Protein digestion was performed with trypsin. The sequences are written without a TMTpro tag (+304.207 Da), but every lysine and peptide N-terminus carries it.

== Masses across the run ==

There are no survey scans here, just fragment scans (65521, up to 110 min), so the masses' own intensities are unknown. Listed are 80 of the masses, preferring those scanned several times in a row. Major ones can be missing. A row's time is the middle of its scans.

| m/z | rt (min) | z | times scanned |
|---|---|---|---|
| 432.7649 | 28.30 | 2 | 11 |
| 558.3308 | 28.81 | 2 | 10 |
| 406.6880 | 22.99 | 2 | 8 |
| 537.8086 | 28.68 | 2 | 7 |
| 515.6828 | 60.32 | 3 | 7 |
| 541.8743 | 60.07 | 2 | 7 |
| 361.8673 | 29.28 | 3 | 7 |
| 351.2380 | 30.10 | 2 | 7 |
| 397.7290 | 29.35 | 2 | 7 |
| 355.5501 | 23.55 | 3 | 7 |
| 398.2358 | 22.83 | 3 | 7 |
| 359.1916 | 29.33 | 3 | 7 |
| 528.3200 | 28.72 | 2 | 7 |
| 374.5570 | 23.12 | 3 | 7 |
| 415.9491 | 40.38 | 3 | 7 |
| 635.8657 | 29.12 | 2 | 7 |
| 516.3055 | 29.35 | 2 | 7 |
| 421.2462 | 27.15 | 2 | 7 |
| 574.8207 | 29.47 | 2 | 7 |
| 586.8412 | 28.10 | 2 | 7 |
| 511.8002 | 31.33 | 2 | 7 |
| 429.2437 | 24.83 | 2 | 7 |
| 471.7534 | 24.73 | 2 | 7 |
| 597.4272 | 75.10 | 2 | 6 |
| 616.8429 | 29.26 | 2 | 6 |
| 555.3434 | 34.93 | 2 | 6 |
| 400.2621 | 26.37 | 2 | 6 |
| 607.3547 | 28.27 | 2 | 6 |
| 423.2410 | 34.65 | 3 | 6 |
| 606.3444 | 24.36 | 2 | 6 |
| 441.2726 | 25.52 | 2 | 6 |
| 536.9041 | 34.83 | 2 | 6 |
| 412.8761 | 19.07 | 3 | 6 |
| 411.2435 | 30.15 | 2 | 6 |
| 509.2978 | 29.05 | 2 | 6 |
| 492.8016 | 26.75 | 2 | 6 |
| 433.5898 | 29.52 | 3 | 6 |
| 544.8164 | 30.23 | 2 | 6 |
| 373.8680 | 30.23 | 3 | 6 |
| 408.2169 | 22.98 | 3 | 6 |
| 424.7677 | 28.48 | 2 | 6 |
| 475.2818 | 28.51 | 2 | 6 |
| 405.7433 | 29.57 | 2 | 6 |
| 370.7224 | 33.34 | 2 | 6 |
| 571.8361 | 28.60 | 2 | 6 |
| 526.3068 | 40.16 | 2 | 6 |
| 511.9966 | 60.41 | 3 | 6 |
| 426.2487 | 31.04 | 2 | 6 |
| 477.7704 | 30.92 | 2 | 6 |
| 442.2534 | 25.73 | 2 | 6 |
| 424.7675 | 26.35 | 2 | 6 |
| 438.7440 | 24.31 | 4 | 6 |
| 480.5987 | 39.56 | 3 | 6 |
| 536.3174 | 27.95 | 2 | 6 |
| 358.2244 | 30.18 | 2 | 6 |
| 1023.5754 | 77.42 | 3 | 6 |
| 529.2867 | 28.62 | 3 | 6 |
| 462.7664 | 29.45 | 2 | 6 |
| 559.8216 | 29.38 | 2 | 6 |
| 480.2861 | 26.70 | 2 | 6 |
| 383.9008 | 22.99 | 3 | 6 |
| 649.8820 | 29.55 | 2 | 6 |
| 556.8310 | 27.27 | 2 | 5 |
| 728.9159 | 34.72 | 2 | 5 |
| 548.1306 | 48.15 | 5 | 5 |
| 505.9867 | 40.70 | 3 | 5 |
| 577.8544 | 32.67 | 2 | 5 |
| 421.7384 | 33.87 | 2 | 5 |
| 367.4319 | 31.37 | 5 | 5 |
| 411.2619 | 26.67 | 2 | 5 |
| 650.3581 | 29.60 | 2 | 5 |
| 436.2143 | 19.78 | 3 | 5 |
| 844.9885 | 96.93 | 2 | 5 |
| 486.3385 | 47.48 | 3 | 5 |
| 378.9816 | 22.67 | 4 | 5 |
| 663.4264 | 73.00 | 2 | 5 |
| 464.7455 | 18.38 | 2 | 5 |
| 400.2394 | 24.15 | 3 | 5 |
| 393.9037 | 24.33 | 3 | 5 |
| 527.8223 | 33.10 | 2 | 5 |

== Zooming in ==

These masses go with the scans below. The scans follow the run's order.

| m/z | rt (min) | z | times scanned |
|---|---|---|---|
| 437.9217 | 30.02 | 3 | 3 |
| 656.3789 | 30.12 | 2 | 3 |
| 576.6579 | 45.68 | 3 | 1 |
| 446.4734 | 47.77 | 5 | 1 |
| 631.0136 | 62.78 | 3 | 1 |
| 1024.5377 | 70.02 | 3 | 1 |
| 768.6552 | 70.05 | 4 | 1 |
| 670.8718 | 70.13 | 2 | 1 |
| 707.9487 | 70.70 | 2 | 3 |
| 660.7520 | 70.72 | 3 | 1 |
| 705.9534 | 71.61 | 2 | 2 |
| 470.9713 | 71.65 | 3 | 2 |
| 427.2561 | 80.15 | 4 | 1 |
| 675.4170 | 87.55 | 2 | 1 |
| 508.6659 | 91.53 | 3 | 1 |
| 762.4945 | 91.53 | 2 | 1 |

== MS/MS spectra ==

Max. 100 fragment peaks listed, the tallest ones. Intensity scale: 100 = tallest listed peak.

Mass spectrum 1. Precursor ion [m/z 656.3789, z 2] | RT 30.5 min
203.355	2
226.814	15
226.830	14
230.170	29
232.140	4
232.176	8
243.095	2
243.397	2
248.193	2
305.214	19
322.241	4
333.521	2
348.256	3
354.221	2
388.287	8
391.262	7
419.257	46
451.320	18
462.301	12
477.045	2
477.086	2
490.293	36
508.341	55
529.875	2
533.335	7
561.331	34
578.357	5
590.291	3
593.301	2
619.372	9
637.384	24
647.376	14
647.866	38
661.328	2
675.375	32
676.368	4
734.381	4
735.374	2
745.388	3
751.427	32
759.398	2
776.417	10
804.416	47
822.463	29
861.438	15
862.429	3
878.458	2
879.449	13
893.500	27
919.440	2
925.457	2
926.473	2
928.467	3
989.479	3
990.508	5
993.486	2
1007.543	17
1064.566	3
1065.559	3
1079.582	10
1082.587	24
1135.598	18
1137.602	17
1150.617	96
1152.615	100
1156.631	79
Fragment ions:
m/z 451.320: y1
m/z 508.341: y2
m/z 637.384: y3
m/z 751.427: y4
m/z 822.463: y5
m/z 893.500: y6
m/z 419.257: b1
m/z 490.293: b2
m/z 561.331: b3
m/z 675.375: b4
m/z 804.416: b5
m/z 861.438: b6
m/z 619.372: y3-H2O
m/z 391.262: a1
m/z 462.301: a2
m/z 533.335: a3
m/z 776.417: a5
m/z 647.376: p-H2O++
m/z 647.866: p-NH3++
m/z 305.214: cleaved tag
Interpretation: NAANEGK (99%)

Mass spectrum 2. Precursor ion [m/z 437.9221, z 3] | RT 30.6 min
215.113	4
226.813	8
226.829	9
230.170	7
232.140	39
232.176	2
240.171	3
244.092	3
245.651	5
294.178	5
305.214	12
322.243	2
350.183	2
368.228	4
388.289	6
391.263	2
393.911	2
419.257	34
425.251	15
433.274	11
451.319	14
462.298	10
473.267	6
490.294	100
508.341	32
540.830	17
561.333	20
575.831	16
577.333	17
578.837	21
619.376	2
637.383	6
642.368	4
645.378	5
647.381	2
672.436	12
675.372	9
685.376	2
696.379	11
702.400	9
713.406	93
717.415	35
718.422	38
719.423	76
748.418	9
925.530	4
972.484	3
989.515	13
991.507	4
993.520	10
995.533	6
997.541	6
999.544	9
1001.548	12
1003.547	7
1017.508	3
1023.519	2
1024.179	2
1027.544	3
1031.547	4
Same neutral mass as scan 1, in a different charge state and at about the same time. Shared peaks include scan 1's b1, b2, b3, b4, y1, y2 and y3.
Fragment ions:
m/z 451.319: y1
m/z 508.341: y2
m/z 637.383: y3
m/z 419.257: b1
m/z 490.294: b2
m/z 561.333: b3
m/z 675.372: b4
m/z 619.376: y3-H2O
m/z 473.267: b2-NH3
m/z 391.263: a1
m/z 462.298: a2
m/z 647.381: a4
m/z 305.214: cleaved tag
Interpretation: NAANEGK (99%)

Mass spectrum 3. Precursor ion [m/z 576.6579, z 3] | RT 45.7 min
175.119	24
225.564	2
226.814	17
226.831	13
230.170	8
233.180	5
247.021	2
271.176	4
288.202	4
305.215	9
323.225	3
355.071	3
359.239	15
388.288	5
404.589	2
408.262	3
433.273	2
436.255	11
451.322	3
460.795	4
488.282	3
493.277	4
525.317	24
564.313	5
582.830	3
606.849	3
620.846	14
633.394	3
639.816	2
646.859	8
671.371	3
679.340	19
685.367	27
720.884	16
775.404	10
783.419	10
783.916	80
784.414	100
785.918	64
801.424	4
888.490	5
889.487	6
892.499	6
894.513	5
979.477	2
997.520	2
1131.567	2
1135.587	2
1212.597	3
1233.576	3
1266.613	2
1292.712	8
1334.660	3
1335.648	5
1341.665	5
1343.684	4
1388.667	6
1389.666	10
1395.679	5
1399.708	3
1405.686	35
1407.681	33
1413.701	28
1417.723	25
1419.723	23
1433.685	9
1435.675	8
Fragment ions:
m/z 175.119: y1
m/z 288.202: y2
m/z 359.239: y3
m/z 488.282: y4
m/z 460.795: y5++
m/z 525.317: y6++
m/z 582.830: y7++
m/z 1292.712: y9
m/z 646.859: y9++
m/z 436.255: b1
m/z 493.277: b2
m/z 564.313: b3
m/z 679.340: b4
m/z 620.846: b6++
m/z 685.367: b7++
m/z 720.884: b8++
m/z 271.176: y2-NH3
m/z 408.262: a1
m/z 305.215: cleaved tag
Interpretation: MGADEKEAIR (99%)

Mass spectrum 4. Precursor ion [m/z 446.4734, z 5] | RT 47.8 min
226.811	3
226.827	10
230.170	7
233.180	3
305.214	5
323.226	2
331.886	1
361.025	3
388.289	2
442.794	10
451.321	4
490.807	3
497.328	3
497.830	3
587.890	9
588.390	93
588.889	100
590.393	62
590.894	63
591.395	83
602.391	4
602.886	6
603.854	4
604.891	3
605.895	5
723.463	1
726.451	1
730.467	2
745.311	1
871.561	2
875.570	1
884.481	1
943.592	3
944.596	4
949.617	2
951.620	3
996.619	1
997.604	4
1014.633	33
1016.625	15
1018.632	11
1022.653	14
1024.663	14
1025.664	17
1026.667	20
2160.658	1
Fragment ions: no assignments
Interpretation: no confident match

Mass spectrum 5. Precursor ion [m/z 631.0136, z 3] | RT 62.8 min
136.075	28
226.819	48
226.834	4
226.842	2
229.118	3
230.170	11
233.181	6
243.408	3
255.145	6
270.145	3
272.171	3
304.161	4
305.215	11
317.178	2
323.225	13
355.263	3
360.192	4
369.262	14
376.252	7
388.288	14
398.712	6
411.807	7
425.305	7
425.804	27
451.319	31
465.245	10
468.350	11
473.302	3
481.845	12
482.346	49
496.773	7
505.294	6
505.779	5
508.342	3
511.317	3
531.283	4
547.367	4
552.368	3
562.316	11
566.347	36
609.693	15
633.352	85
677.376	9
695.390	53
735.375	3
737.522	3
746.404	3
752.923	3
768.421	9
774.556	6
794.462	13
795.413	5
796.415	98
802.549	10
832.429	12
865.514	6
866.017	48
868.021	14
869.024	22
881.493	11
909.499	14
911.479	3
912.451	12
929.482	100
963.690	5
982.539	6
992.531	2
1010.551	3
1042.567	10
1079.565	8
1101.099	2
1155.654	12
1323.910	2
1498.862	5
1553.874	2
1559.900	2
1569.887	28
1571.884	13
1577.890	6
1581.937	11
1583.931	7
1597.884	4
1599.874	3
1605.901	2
Fragment ions:
m/z 451.319: y1
m/z 566.347: y2
m/z 695.390: y3
m/z 794.462: y4
m/z 881.493: y5
m/z 982.539: y6
m/z 376.252: b1
m/z 505.294: b2
m/z 562.316: b3
m/z 633.352: b4
m/z 796.415: b5
m/z 909.499: b6
m/z 1010.551: b7
m/z 677.376: y3-H2O
m/z 992.531: b7-H2O
m/z 1079.565: b8-H2O
m/z 768.421: a5
m/z 136.075: immonium Y
m/z 305.215: cleaved tag
Interpretation: AEGAYLTSVEDK (99%)

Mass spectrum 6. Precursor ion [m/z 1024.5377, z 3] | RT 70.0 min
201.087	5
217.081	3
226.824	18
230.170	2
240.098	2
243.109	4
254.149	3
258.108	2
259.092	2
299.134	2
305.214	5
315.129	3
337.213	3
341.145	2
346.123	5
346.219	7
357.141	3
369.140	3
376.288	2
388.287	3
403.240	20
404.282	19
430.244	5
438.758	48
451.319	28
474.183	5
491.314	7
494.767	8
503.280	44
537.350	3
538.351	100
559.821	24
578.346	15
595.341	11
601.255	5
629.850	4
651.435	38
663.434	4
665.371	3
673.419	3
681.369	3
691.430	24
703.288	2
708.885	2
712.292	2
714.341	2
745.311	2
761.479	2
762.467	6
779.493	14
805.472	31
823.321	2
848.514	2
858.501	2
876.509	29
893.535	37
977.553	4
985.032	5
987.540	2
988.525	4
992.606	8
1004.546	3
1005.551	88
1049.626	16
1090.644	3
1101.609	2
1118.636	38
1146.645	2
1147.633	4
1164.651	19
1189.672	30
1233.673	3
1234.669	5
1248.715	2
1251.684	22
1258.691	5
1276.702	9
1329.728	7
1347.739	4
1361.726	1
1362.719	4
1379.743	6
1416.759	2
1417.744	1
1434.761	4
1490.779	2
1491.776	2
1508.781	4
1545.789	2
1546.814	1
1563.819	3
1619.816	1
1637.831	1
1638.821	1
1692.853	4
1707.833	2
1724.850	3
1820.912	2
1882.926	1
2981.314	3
Fragment ions:
m/z 451.319: y1
m/z 538.351: y2
m/z 651.435: y3
m/z 779.493: y4
m/z 893.535: y5
m/z 992.606: y6
m/z 1049.626: y7
m/z 1164.651: y8
m/z 1251.684: y9
m/z 1379.743: y10
m/z 1508.781: y11
m/z 1637.831: y12
m/z 1724.850: y13
m/z 1882.926: y15
m/z 404.282: b1
m/z 491.314: b2
m/z 578.346: b3
m/z 691.430: b4
m/z 805.472: b5
m/z 876.509: b6
m/z 1005.551: b7
m/z 1118.636: b8
m/z 1189.672: b9
m/z 1276.702: b10
m/z 1347.739: b11
m/z 1434.761: b12
m/z 1563.819: b13
m/z 1692.853: b14
m/z 1820.912: b15
m/z 761.479: y4-H2O
m/z 762.467: y4-NH3
m/z 438.758: y5-NH3++
m/z 1146.645: y8-H2O
m/z 1147.633: y8-NH3
m/z 1233.673: y9-H2O
m/z 1361.726: y10-H2O
m/z 1362.719: y10-NH3
m/z 681.369: y10-H2O++
m/z 1490.779: y11-H2O
m/z 1619.816: y12-H2O
m/z 1707.833: y13-NH3
m/z 673.419: b4-H2O
m/z 858.501: b6-H2O
m/z 987.540: b7-H2O
m/z 988.525: b7-NH3
m/z 1101.609: b8-NH3
m/z 1258.691: b10-H2O
m/z 1329.728: b11-H2O
m/z 1416.759: b12-H2O
m/z 1417.744: b12-NH3
m/z 376.288: a1
m/z 663.434: a4
m/z 848.514: a6
m/z 977.553: a7
m/z 1090.644: a8
m/z 1248.715: a10
m/z 201.087: internal AE
m/z 217.081: internal SE
m/z 240.098: internal EQ-H2O
m/z 243.109: internal NQ
m/z 258.108: internal EQ
m/z 259.092: internal EE
m/z 315.129: internal NAE
m/z 346.123: internal SEE
m/z 474.183: internal SEEQ
m/z 305.214: cleaved tag
m/z 1491.776: y11-H2O isotope
m/z 1638.821: y12 isotope
Interpretation: VSSLNAEIASASEEQSN[+0.9840]GVNQISK (99%)

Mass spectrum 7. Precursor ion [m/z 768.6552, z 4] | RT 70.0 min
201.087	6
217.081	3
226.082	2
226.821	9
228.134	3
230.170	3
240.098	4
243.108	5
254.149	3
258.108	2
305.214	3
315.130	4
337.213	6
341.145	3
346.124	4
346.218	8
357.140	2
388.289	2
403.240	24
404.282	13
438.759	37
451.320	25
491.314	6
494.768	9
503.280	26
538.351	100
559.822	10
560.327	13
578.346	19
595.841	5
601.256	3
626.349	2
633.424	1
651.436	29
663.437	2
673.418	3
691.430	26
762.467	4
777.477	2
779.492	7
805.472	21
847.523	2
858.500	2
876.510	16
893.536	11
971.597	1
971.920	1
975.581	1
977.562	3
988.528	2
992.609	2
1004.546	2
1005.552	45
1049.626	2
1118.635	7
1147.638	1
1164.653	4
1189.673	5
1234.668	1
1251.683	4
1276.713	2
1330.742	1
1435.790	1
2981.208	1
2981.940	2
The same neutral mass as scan 6, at another charge and at about the same time. The peaks in common include that scan's y2, y3, y4, y5, y6, y7, y8 and y9.
Fragment ions:
m/z 451.320: y1
m/z 538.351: y2
m/z 651.436: y3
m/z 779.492: y4
m/z 893.536: y5
m/z 992.609: y6
m/z 1049.626: y7
m/z 1164.653: y8
m/z 1251.683: y9
m/z 626.349: y9++
m/z 404.282: b1
m/z 491.314: b2
m/z 578.346: b3
m/z 691.430: b4
m/z 805.472: b5
m/z 876.510: b6
m/z 1005.552: b7
m/z 1118.635: b8
m/z 1189.673: b9
m/z 1276.713: b10
m/z 633.424: y3-H2O
m/z 762.467: y4-NH3
m/z 438.759: y5-NH3++
m/z 975.581: y6-NH3
m/z 1234.668: y9-NH3
m/z 673.418: b4-H2O
m/z 858.500: b6-H2O
m/z 988.528: b7-NH3
m/z 663.437: a4
m/z 777.477: a5
m/z 977.562: a7
m/z 201.087: internal AE
m/z 217.081: internal SE
m/z 228.134: internal LN
m/z 240.098: internal EQ-H2O
m/z 243.108: internal NQ
m/z 258.108: internal EQ
m/z 315.130: internal NAE
m/z 346.124: internal SEE
m/z 305.214: cleaved tag
Interpretation: VSSLNAEIASASEEQSN[+0.9840]GVNQISK (99%)

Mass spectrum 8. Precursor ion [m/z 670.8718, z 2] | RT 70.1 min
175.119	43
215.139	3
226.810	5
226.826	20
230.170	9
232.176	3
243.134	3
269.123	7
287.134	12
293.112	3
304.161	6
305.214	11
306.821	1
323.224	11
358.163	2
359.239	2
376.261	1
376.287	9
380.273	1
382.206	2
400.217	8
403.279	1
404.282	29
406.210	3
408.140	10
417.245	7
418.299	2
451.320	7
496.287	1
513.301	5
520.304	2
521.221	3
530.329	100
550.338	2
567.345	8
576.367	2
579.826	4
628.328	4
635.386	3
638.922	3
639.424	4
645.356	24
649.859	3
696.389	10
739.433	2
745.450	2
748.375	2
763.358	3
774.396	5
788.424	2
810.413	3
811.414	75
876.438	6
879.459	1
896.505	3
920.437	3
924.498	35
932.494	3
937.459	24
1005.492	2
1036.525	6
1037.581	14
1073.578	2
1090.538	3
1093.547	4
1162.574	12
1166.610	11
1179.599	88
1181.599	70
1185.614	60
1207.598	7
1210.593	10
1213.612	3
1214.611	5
Fragment ions:
m/z 175.119: y1
m/z 304.161: y2
m/z 417.245: y3
m/z 530.329: y4
m/z 645.356: y5
m/z 774.396: y6
m/z 937.459: y7
m/z 404.282: b1
m/z 567.345: b2
m/z 696.389: b3
m/z 811.414: b4
m/z 924.498: b5
m/z 1037.581: b6
m/z 287.134: y2-NH3
m/z 400.217: y3-NH3
m/z 513.301: y4-NH3
m/z 628.328: y5-NH3
m/z 920.437: y7-NH3
m/z 376.287: a1
m/z 896.505: a5
m/z 215.139: internal LE-CO
m/z 243.134: internal LE
m/z 293.112: internal YE
m/z 358.163: internal EDL
m/z 408.140: internal YED
m/z 521.221: internal YEDL
m/z 305.214: cleaved tag
Interpretation: VYEDLLER (99%)

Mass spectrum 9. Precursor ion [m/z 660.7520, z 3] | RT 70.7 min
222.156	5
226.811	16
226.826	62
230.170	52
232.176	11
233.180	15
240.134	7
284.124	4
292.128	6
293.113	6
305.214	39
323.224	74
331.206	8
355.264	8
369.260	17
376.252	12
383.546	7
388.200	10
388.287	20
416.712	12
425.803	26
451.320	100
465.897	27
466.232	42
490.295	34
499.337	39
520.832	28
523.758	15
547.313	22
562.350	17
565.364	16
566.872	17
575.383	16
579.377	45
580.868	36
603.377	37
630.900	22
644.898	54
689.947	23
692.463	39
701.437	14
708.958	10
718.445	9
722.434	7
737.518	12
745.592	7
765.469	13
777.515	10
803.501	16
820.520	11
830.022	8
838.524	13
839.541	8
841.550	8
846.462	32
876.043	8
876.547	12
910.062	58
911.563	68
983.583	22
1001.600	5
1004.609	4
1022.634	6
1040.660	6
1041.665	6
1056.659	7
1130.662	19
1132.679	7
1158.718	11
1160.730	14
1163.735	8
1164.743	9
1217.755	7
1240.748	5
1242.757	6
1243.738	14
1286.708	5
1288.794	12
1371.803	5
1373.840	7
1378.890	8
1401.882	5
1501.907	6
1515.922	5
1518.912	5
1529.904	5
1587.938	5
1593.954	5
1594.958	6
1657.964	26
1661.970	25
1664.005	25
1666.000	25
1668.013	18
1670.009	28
Fragment ions:
m/z 451.320: y1
m/z 579.377: y2
m/z 692.463: y3
m/z 820.520: y4
m/z 983.583: y5
m/z 1130.662: y6
m/z 1243.738: y7
m/z 737.518: b1
m/z 369.260: b1++
m/z 425.803: b2++
m/z 499.337: b3++
m/z 1160.730: b4
m/z 580.868: b4++
m/z 1288.794: b5
m/z 644.898: b5++
m/z 1401.882: b6
m/z 701.437: b6++
m/z 765.469: b7++
m/z 562.350: y2-NH3
m/z 803.501: y4-NH3
m/z 305.214: cleaved tag
Interpretation: KLFYQLQK (99%)

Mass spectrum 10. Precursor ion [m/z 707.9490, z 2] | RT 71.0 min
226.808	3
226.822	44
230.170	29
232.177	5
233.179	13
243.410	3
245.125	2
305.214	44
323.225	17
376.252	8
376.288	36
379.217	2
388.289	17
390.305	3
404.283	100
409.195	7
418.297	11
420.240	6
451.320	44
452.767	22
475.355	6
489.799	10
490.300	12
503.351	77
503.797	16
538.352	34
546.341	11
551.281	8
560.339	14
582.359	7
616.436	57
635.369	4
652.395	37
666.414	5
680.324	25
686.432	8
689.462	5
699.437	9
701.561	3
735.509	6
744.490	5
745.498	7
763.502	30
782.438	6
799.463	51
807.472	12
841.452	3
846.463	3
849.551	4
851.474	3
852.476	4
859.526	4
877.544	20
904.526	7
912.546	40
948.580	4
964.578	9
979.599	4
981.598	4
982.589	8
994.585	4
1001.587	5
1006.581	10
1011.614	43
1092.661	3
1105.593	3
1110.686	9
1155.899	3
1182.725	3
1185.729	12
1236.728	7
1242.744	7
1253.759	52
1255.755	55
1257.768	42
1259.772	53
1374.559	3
Fragment ions:
m/z 451.320: y1
m/z 538.352: y2
m/z 652.395: y3
m/z 799.463: y4
m/z 912.546: y5
m/z 1011.614: y6
m/z 404.283: b1
m/z 503.351: b2
m/z 616.436: b3
m/z 763.502: b4
m/z 877.544: b5
m/z 964.578: b6
m/z 635.369: y3-NH3
m/z 782.438: y4-NH3
m/z 994.585: y6-NH3
m/z 745.498: b4-H2O
m/z 376.288: a1
m/z 475.355: a2
m/z 735.509: a4
m/z 849.551: a5
m/z 699.437: p-NH3++
m/z 305.214: cleaved tag
Interpretation: VVLFNSK (99%)

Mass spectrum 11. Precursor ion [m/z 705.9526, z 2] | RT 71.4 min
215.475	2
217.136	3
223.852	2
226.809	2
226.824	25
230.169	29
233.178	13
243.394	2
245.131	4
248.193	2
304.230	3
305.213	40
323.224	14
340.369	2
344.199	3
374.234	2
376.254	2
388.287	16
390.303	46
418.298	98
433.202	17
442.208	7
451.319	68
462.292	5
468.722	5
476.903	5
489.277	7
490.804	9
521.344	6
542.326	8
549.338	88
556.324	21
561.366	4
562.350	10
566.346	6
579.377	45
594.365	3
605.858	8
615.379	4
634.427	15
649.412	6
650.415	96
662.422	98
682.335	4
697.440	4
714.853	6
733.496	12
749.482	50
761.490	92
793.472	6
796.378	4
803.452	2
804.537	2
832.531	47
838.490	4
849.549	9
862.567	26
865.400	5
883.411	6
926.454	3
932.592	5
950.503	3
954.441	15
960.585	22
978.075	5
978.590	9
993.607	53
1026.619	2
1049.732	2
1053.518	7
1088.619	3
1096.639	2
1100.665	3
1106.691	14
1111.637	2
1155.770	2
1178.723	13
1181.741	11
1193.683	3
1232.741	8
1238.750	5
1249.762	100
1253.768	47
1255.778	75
Fragment ions:
m/z 451.319: y1
m/z 579.377: y2
m/z 650.415: y3
m/z 749.482: y4
m/z 862.567: y5
m/z 993.607: y6
m/z 418.298: b1
m/z 549.338: b2
m/z 662.422: b3
m/z 761.490: b4
m/z 832.531: b5
m/z 960.585: b6
m/z 561.366: y2-H2O
m/z 562.350: y2-NH3
m/z 390.303: a1
m/z 521.344: a2
m/z 634.427: a3
m/z 733.496: a4
m/z 804.537: a5
m/z 932.592: a6
m/z 697.440: p-NH3++
m/z 217.136: internal ML-CO
m/z 245.131: internal ML
m/z 344.199: internal MLV
m/z 305.213: cleaved tag
Interpretation: IMLVAQK (99%)

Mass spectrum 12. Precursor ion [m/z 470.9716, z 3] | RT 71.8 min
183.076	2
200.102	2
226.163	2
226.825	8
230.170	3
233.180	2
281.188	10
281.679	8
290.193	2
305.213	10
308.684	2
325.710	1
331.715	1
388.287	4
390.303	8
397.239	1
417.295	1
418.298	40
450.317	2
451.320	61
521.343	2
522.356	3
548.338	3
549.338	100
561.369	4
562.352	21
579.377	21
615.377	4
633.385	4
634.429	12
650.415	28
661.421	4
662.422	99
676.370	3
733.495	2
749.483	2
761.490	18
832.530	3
The same neutral mass as scan 11, at another charge and at about the same time. Recurring here: that scan's b2, b3, b4, b5, y1, y2, y3 and y4.
Fragment ions:
m/z 451.320: y1
m/z 226.163: y1++
m/z 579.377: y2
m/z 290.193: y2++
m/z 650.415: y3
m/z 325.710: y3++
m/z 749.483: y4
m/z 418.298: b1
m/z 549.338: b2
m/z 662.422: b3
m/z 761.490: b4
m/z 832.530: b5
m/z 561.369: y2-H2O
m/z 562.352: y2-NH3
m/z 281.679: y2-NH3++
m/z 633.385: y3-NH3
m/z 390.303: a1
m/z 521.343: a2
m/z 634.429: a3
m/z 733.495: a4
m/z 200.102: internal AQ
m/z 305.213: cleaved tag
Interpretation: IMLVAQK (99%)

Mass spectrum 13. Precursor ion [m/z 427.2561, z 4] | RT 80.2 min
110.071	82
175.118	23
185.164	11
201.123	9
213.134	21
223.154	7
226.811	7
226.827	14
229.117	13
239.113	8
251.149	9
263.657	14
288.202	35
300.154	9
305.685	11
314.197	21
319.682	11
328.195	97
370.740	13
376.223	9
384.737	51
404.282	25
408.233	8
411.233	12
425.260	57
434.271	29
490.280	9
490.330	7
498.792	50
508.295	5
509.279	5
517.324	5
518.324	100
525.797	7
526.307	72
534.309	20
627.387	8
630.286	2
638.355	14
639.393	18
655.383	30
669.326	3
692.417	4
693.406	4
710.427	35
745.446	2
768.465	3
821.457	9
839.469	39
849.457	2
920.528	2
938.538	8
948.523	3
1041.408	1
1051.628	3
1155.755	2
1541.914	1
Fragment ions:
m/z 175.118: y1
m/z 288.202: y2
m/z 425.260: y3
m/z 213.134: y3++
m/z 526.307: y4
m/z 263.657: y4++
m/z 639.393: y5
m/z 710.427: y6
m/z 839.469: y7
m/z 938.538: y8
m/z 1051.628: y9
m/z 404.282: b1
m/z 518.324: b2
m/z 655.383: b3
m/z 328.195: b3++
m/z 768.465: b4
m/z 384.737: b4++
m/z 434.271: b5++
m/z 498.792: b6++
m/z 534.309: b7++
m/z 408.233: y3-NH3
m/z 508.295: y4-H2O
m/z 509.279: y4-NH3
m/z 692.417: y6-H2O
m/z 693.406: y6-NH3
m/z 821.457: y7-H2O
m/z 411.233: y7-H2O++
m/z 920.528: y8-H2O
m/z 638.355: b3-NH3
m/z 319.682: b3-NH3++
m/z 376.223: b4-NH3++
m/z 490.280: b6-NH3++
m/z 525.797: b7-NH3++
m/z 490.330: a2
m/z 627.387: a3
m/z 201.123: internal VE-CO
m/z 223.154: internal HL-CO
m/z 229.117: internal VE
m/z 239.113: internal TH
m/z 251.149: internal HL
m/z 300.154: internal VEA
m/z 110.071: immonium H
Interpretation: VNHLVEALTHLR (99%)

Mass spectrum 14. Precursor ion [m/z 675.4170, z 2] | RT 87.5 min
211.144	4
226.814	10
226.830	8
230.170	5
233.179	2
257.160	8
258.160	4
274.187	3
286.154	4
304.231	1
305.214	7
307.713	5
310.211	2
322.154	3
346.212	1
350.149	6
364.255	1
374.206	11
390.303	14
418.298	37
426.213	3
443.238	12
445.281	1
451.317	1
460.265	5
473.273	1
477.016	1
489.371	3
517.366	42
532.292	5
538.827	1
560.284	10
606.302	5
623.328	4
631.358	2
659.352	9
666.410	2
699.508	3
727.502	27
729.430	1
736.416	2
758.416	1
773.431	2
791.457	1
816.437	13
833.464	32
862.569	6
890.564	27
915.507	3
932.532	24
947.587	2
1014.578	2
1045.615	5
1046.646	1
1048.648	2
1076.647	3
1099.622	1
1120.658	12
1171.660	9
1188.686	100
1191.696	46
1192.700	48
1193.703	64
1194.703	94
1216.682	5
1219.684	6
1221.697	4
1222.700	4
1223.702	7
Fragment ions:
m/z 274.187: y2
m/z 460.265: y3
m/z 623.328: y4
m/z 736.416: y5
m/z 833.464: y6
m/z 932.532: y7
m/z 418.298: b1
m/z 517.366: b2
m/z 727.502: b4
m/z 890.564: b5
m/z 1076.647: b6
m/z 257.160: y2-NH3
m/z 443.238: y3-NH3
m/z 606.302: y4-NH3
m/z 816.437: y6-NH3
m/z 915.507: y7-NH3
m/z 390.303: a1
m/z 489.371: a2
m/z 699.508: a4
m/z 862.569: a5
m/z 1048.648: a6
m/z 666.410: p-H2O++
m/z 310.211: internal VPL
m/z 374.206: internal PLY
m/z 473.273: internal VPLY
m/z 560.284: internal PLYW
m/z 659.352: internal PLYWV
m/z 305.214: cleaved tag
Interpretation: IVPLYWVR (99%)

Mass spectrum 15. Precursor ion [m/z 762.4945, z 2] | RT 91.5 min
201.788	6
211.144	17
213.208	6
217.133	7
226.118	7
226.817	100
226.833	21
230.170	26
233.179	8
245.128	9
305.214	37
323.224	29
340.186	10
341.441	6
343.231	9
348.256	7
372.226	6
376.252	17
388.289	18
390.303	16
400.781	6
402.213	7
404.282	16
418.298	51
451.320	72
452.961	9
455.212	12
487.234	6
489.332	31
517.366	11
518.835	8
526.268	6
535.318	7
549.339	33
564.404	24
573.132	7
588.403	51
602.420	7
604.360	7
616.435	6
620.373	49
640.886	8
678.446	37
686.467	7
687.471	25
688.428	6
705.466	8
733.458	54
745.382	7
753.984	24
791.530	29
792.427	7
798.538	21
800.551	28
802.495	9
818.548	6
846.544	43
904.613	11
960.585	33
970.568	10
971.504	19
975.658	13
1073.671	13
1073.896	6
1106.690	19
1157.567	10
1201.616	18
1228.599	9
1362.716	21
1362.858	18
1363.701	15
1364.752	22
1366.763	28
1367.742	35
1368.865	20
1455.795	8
Fragment ions:
m/z 451.320: y1
m/z 564.404: y2
m/z 678.446: y3
m/z 791.530: y4
m/z 904.613: y5
m/z 975.658: y6
m/z 1106.690: y7
m/z 418.298: b1
m/z 549.339: b2
m/z 620.373: b3
m/z 733.458: b4
m/z 846.544: b5
m/z 960.585: b6
m/z 1073.671: b7
m/z 390.303: a1
m/z 705.466: a4
m/z 818.548: a5
m/z 753.984: p-NH3++
m/z 305.214: cleaved tag
Interpretation: LMALLNLK (99%)

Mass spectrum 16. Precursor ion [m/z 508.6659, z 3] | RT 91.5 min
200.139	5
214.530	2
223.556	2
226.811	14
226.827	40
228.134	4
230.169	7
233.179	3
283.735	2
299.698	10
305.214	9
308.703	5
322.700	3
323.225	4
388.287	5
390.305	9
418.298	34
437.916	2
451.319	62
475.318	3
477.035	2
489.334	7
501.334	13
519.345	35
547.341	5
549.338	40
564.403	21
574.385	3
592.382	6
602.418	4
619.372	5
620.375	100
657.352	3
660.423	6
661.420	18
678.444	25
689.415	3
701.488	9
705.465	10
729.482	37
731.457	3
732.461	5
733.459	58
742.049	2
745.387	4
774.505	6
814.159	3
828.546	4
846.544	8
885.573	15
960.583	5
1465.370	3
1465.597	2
The same neutral mass as scan 15, at another charge and at about the same time. The peaks in common include that scan's b2, b3, b4, b5, b6, y1, y2 and y3.
Fragment ions:
m/z 451.319: y1
m/z 564.403: y2
m/z 678.444: y3
m/z 418.298: b1
m/z 549.338: b2
m/z 620.375: b3
m/z 733.459: b4
m/z 846.544: b5
m/z 960.583: b6
m/z 661.420: y3-NH3
m/z 774.505: y4-NH3
m/z 390.305: a1
m/z 592.382: a3
m/z 705.465: a4
m/z 200.139: internal LN-CO
m/z 228.134: internal LN
m/z 305.214: cleaved tag
Interpretation: LMALLNLK (99%)

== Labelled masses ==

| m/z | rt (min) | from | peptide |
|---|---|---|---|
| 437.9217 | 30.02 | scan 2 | NAANEGK |
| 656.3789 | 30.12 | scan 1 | NAANEGK |
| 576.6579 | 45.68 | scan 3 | MGADEKEAIR |
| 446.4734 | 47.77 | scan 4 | no label |
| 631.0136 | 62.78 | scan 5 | AEGAYLTSVEDK |
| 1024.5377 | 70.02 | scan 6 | VSSLNAEIASASEEQSN[+0.9840]GVNQISK |
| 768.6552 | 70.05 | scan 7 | VSSLNAEIASASEEQSN[+0.9840]GVNQISK |
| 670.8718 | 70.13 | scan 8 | VYEDLLER |
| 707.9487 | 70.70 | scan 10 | VVLFNSK |
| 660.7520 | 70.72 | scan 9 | KLFYQLQK |
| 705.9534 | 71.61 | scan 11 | IMLVAQK |
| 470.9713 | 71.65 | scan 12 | IMLVAQK |
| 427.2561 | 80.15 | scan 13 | VNHLVEALTHLR |
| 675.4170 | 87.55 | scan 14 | IVPLYWVR |
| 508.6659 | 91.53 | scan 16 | LMALLNLK |
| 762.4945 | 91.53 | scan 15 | LMALLNLK |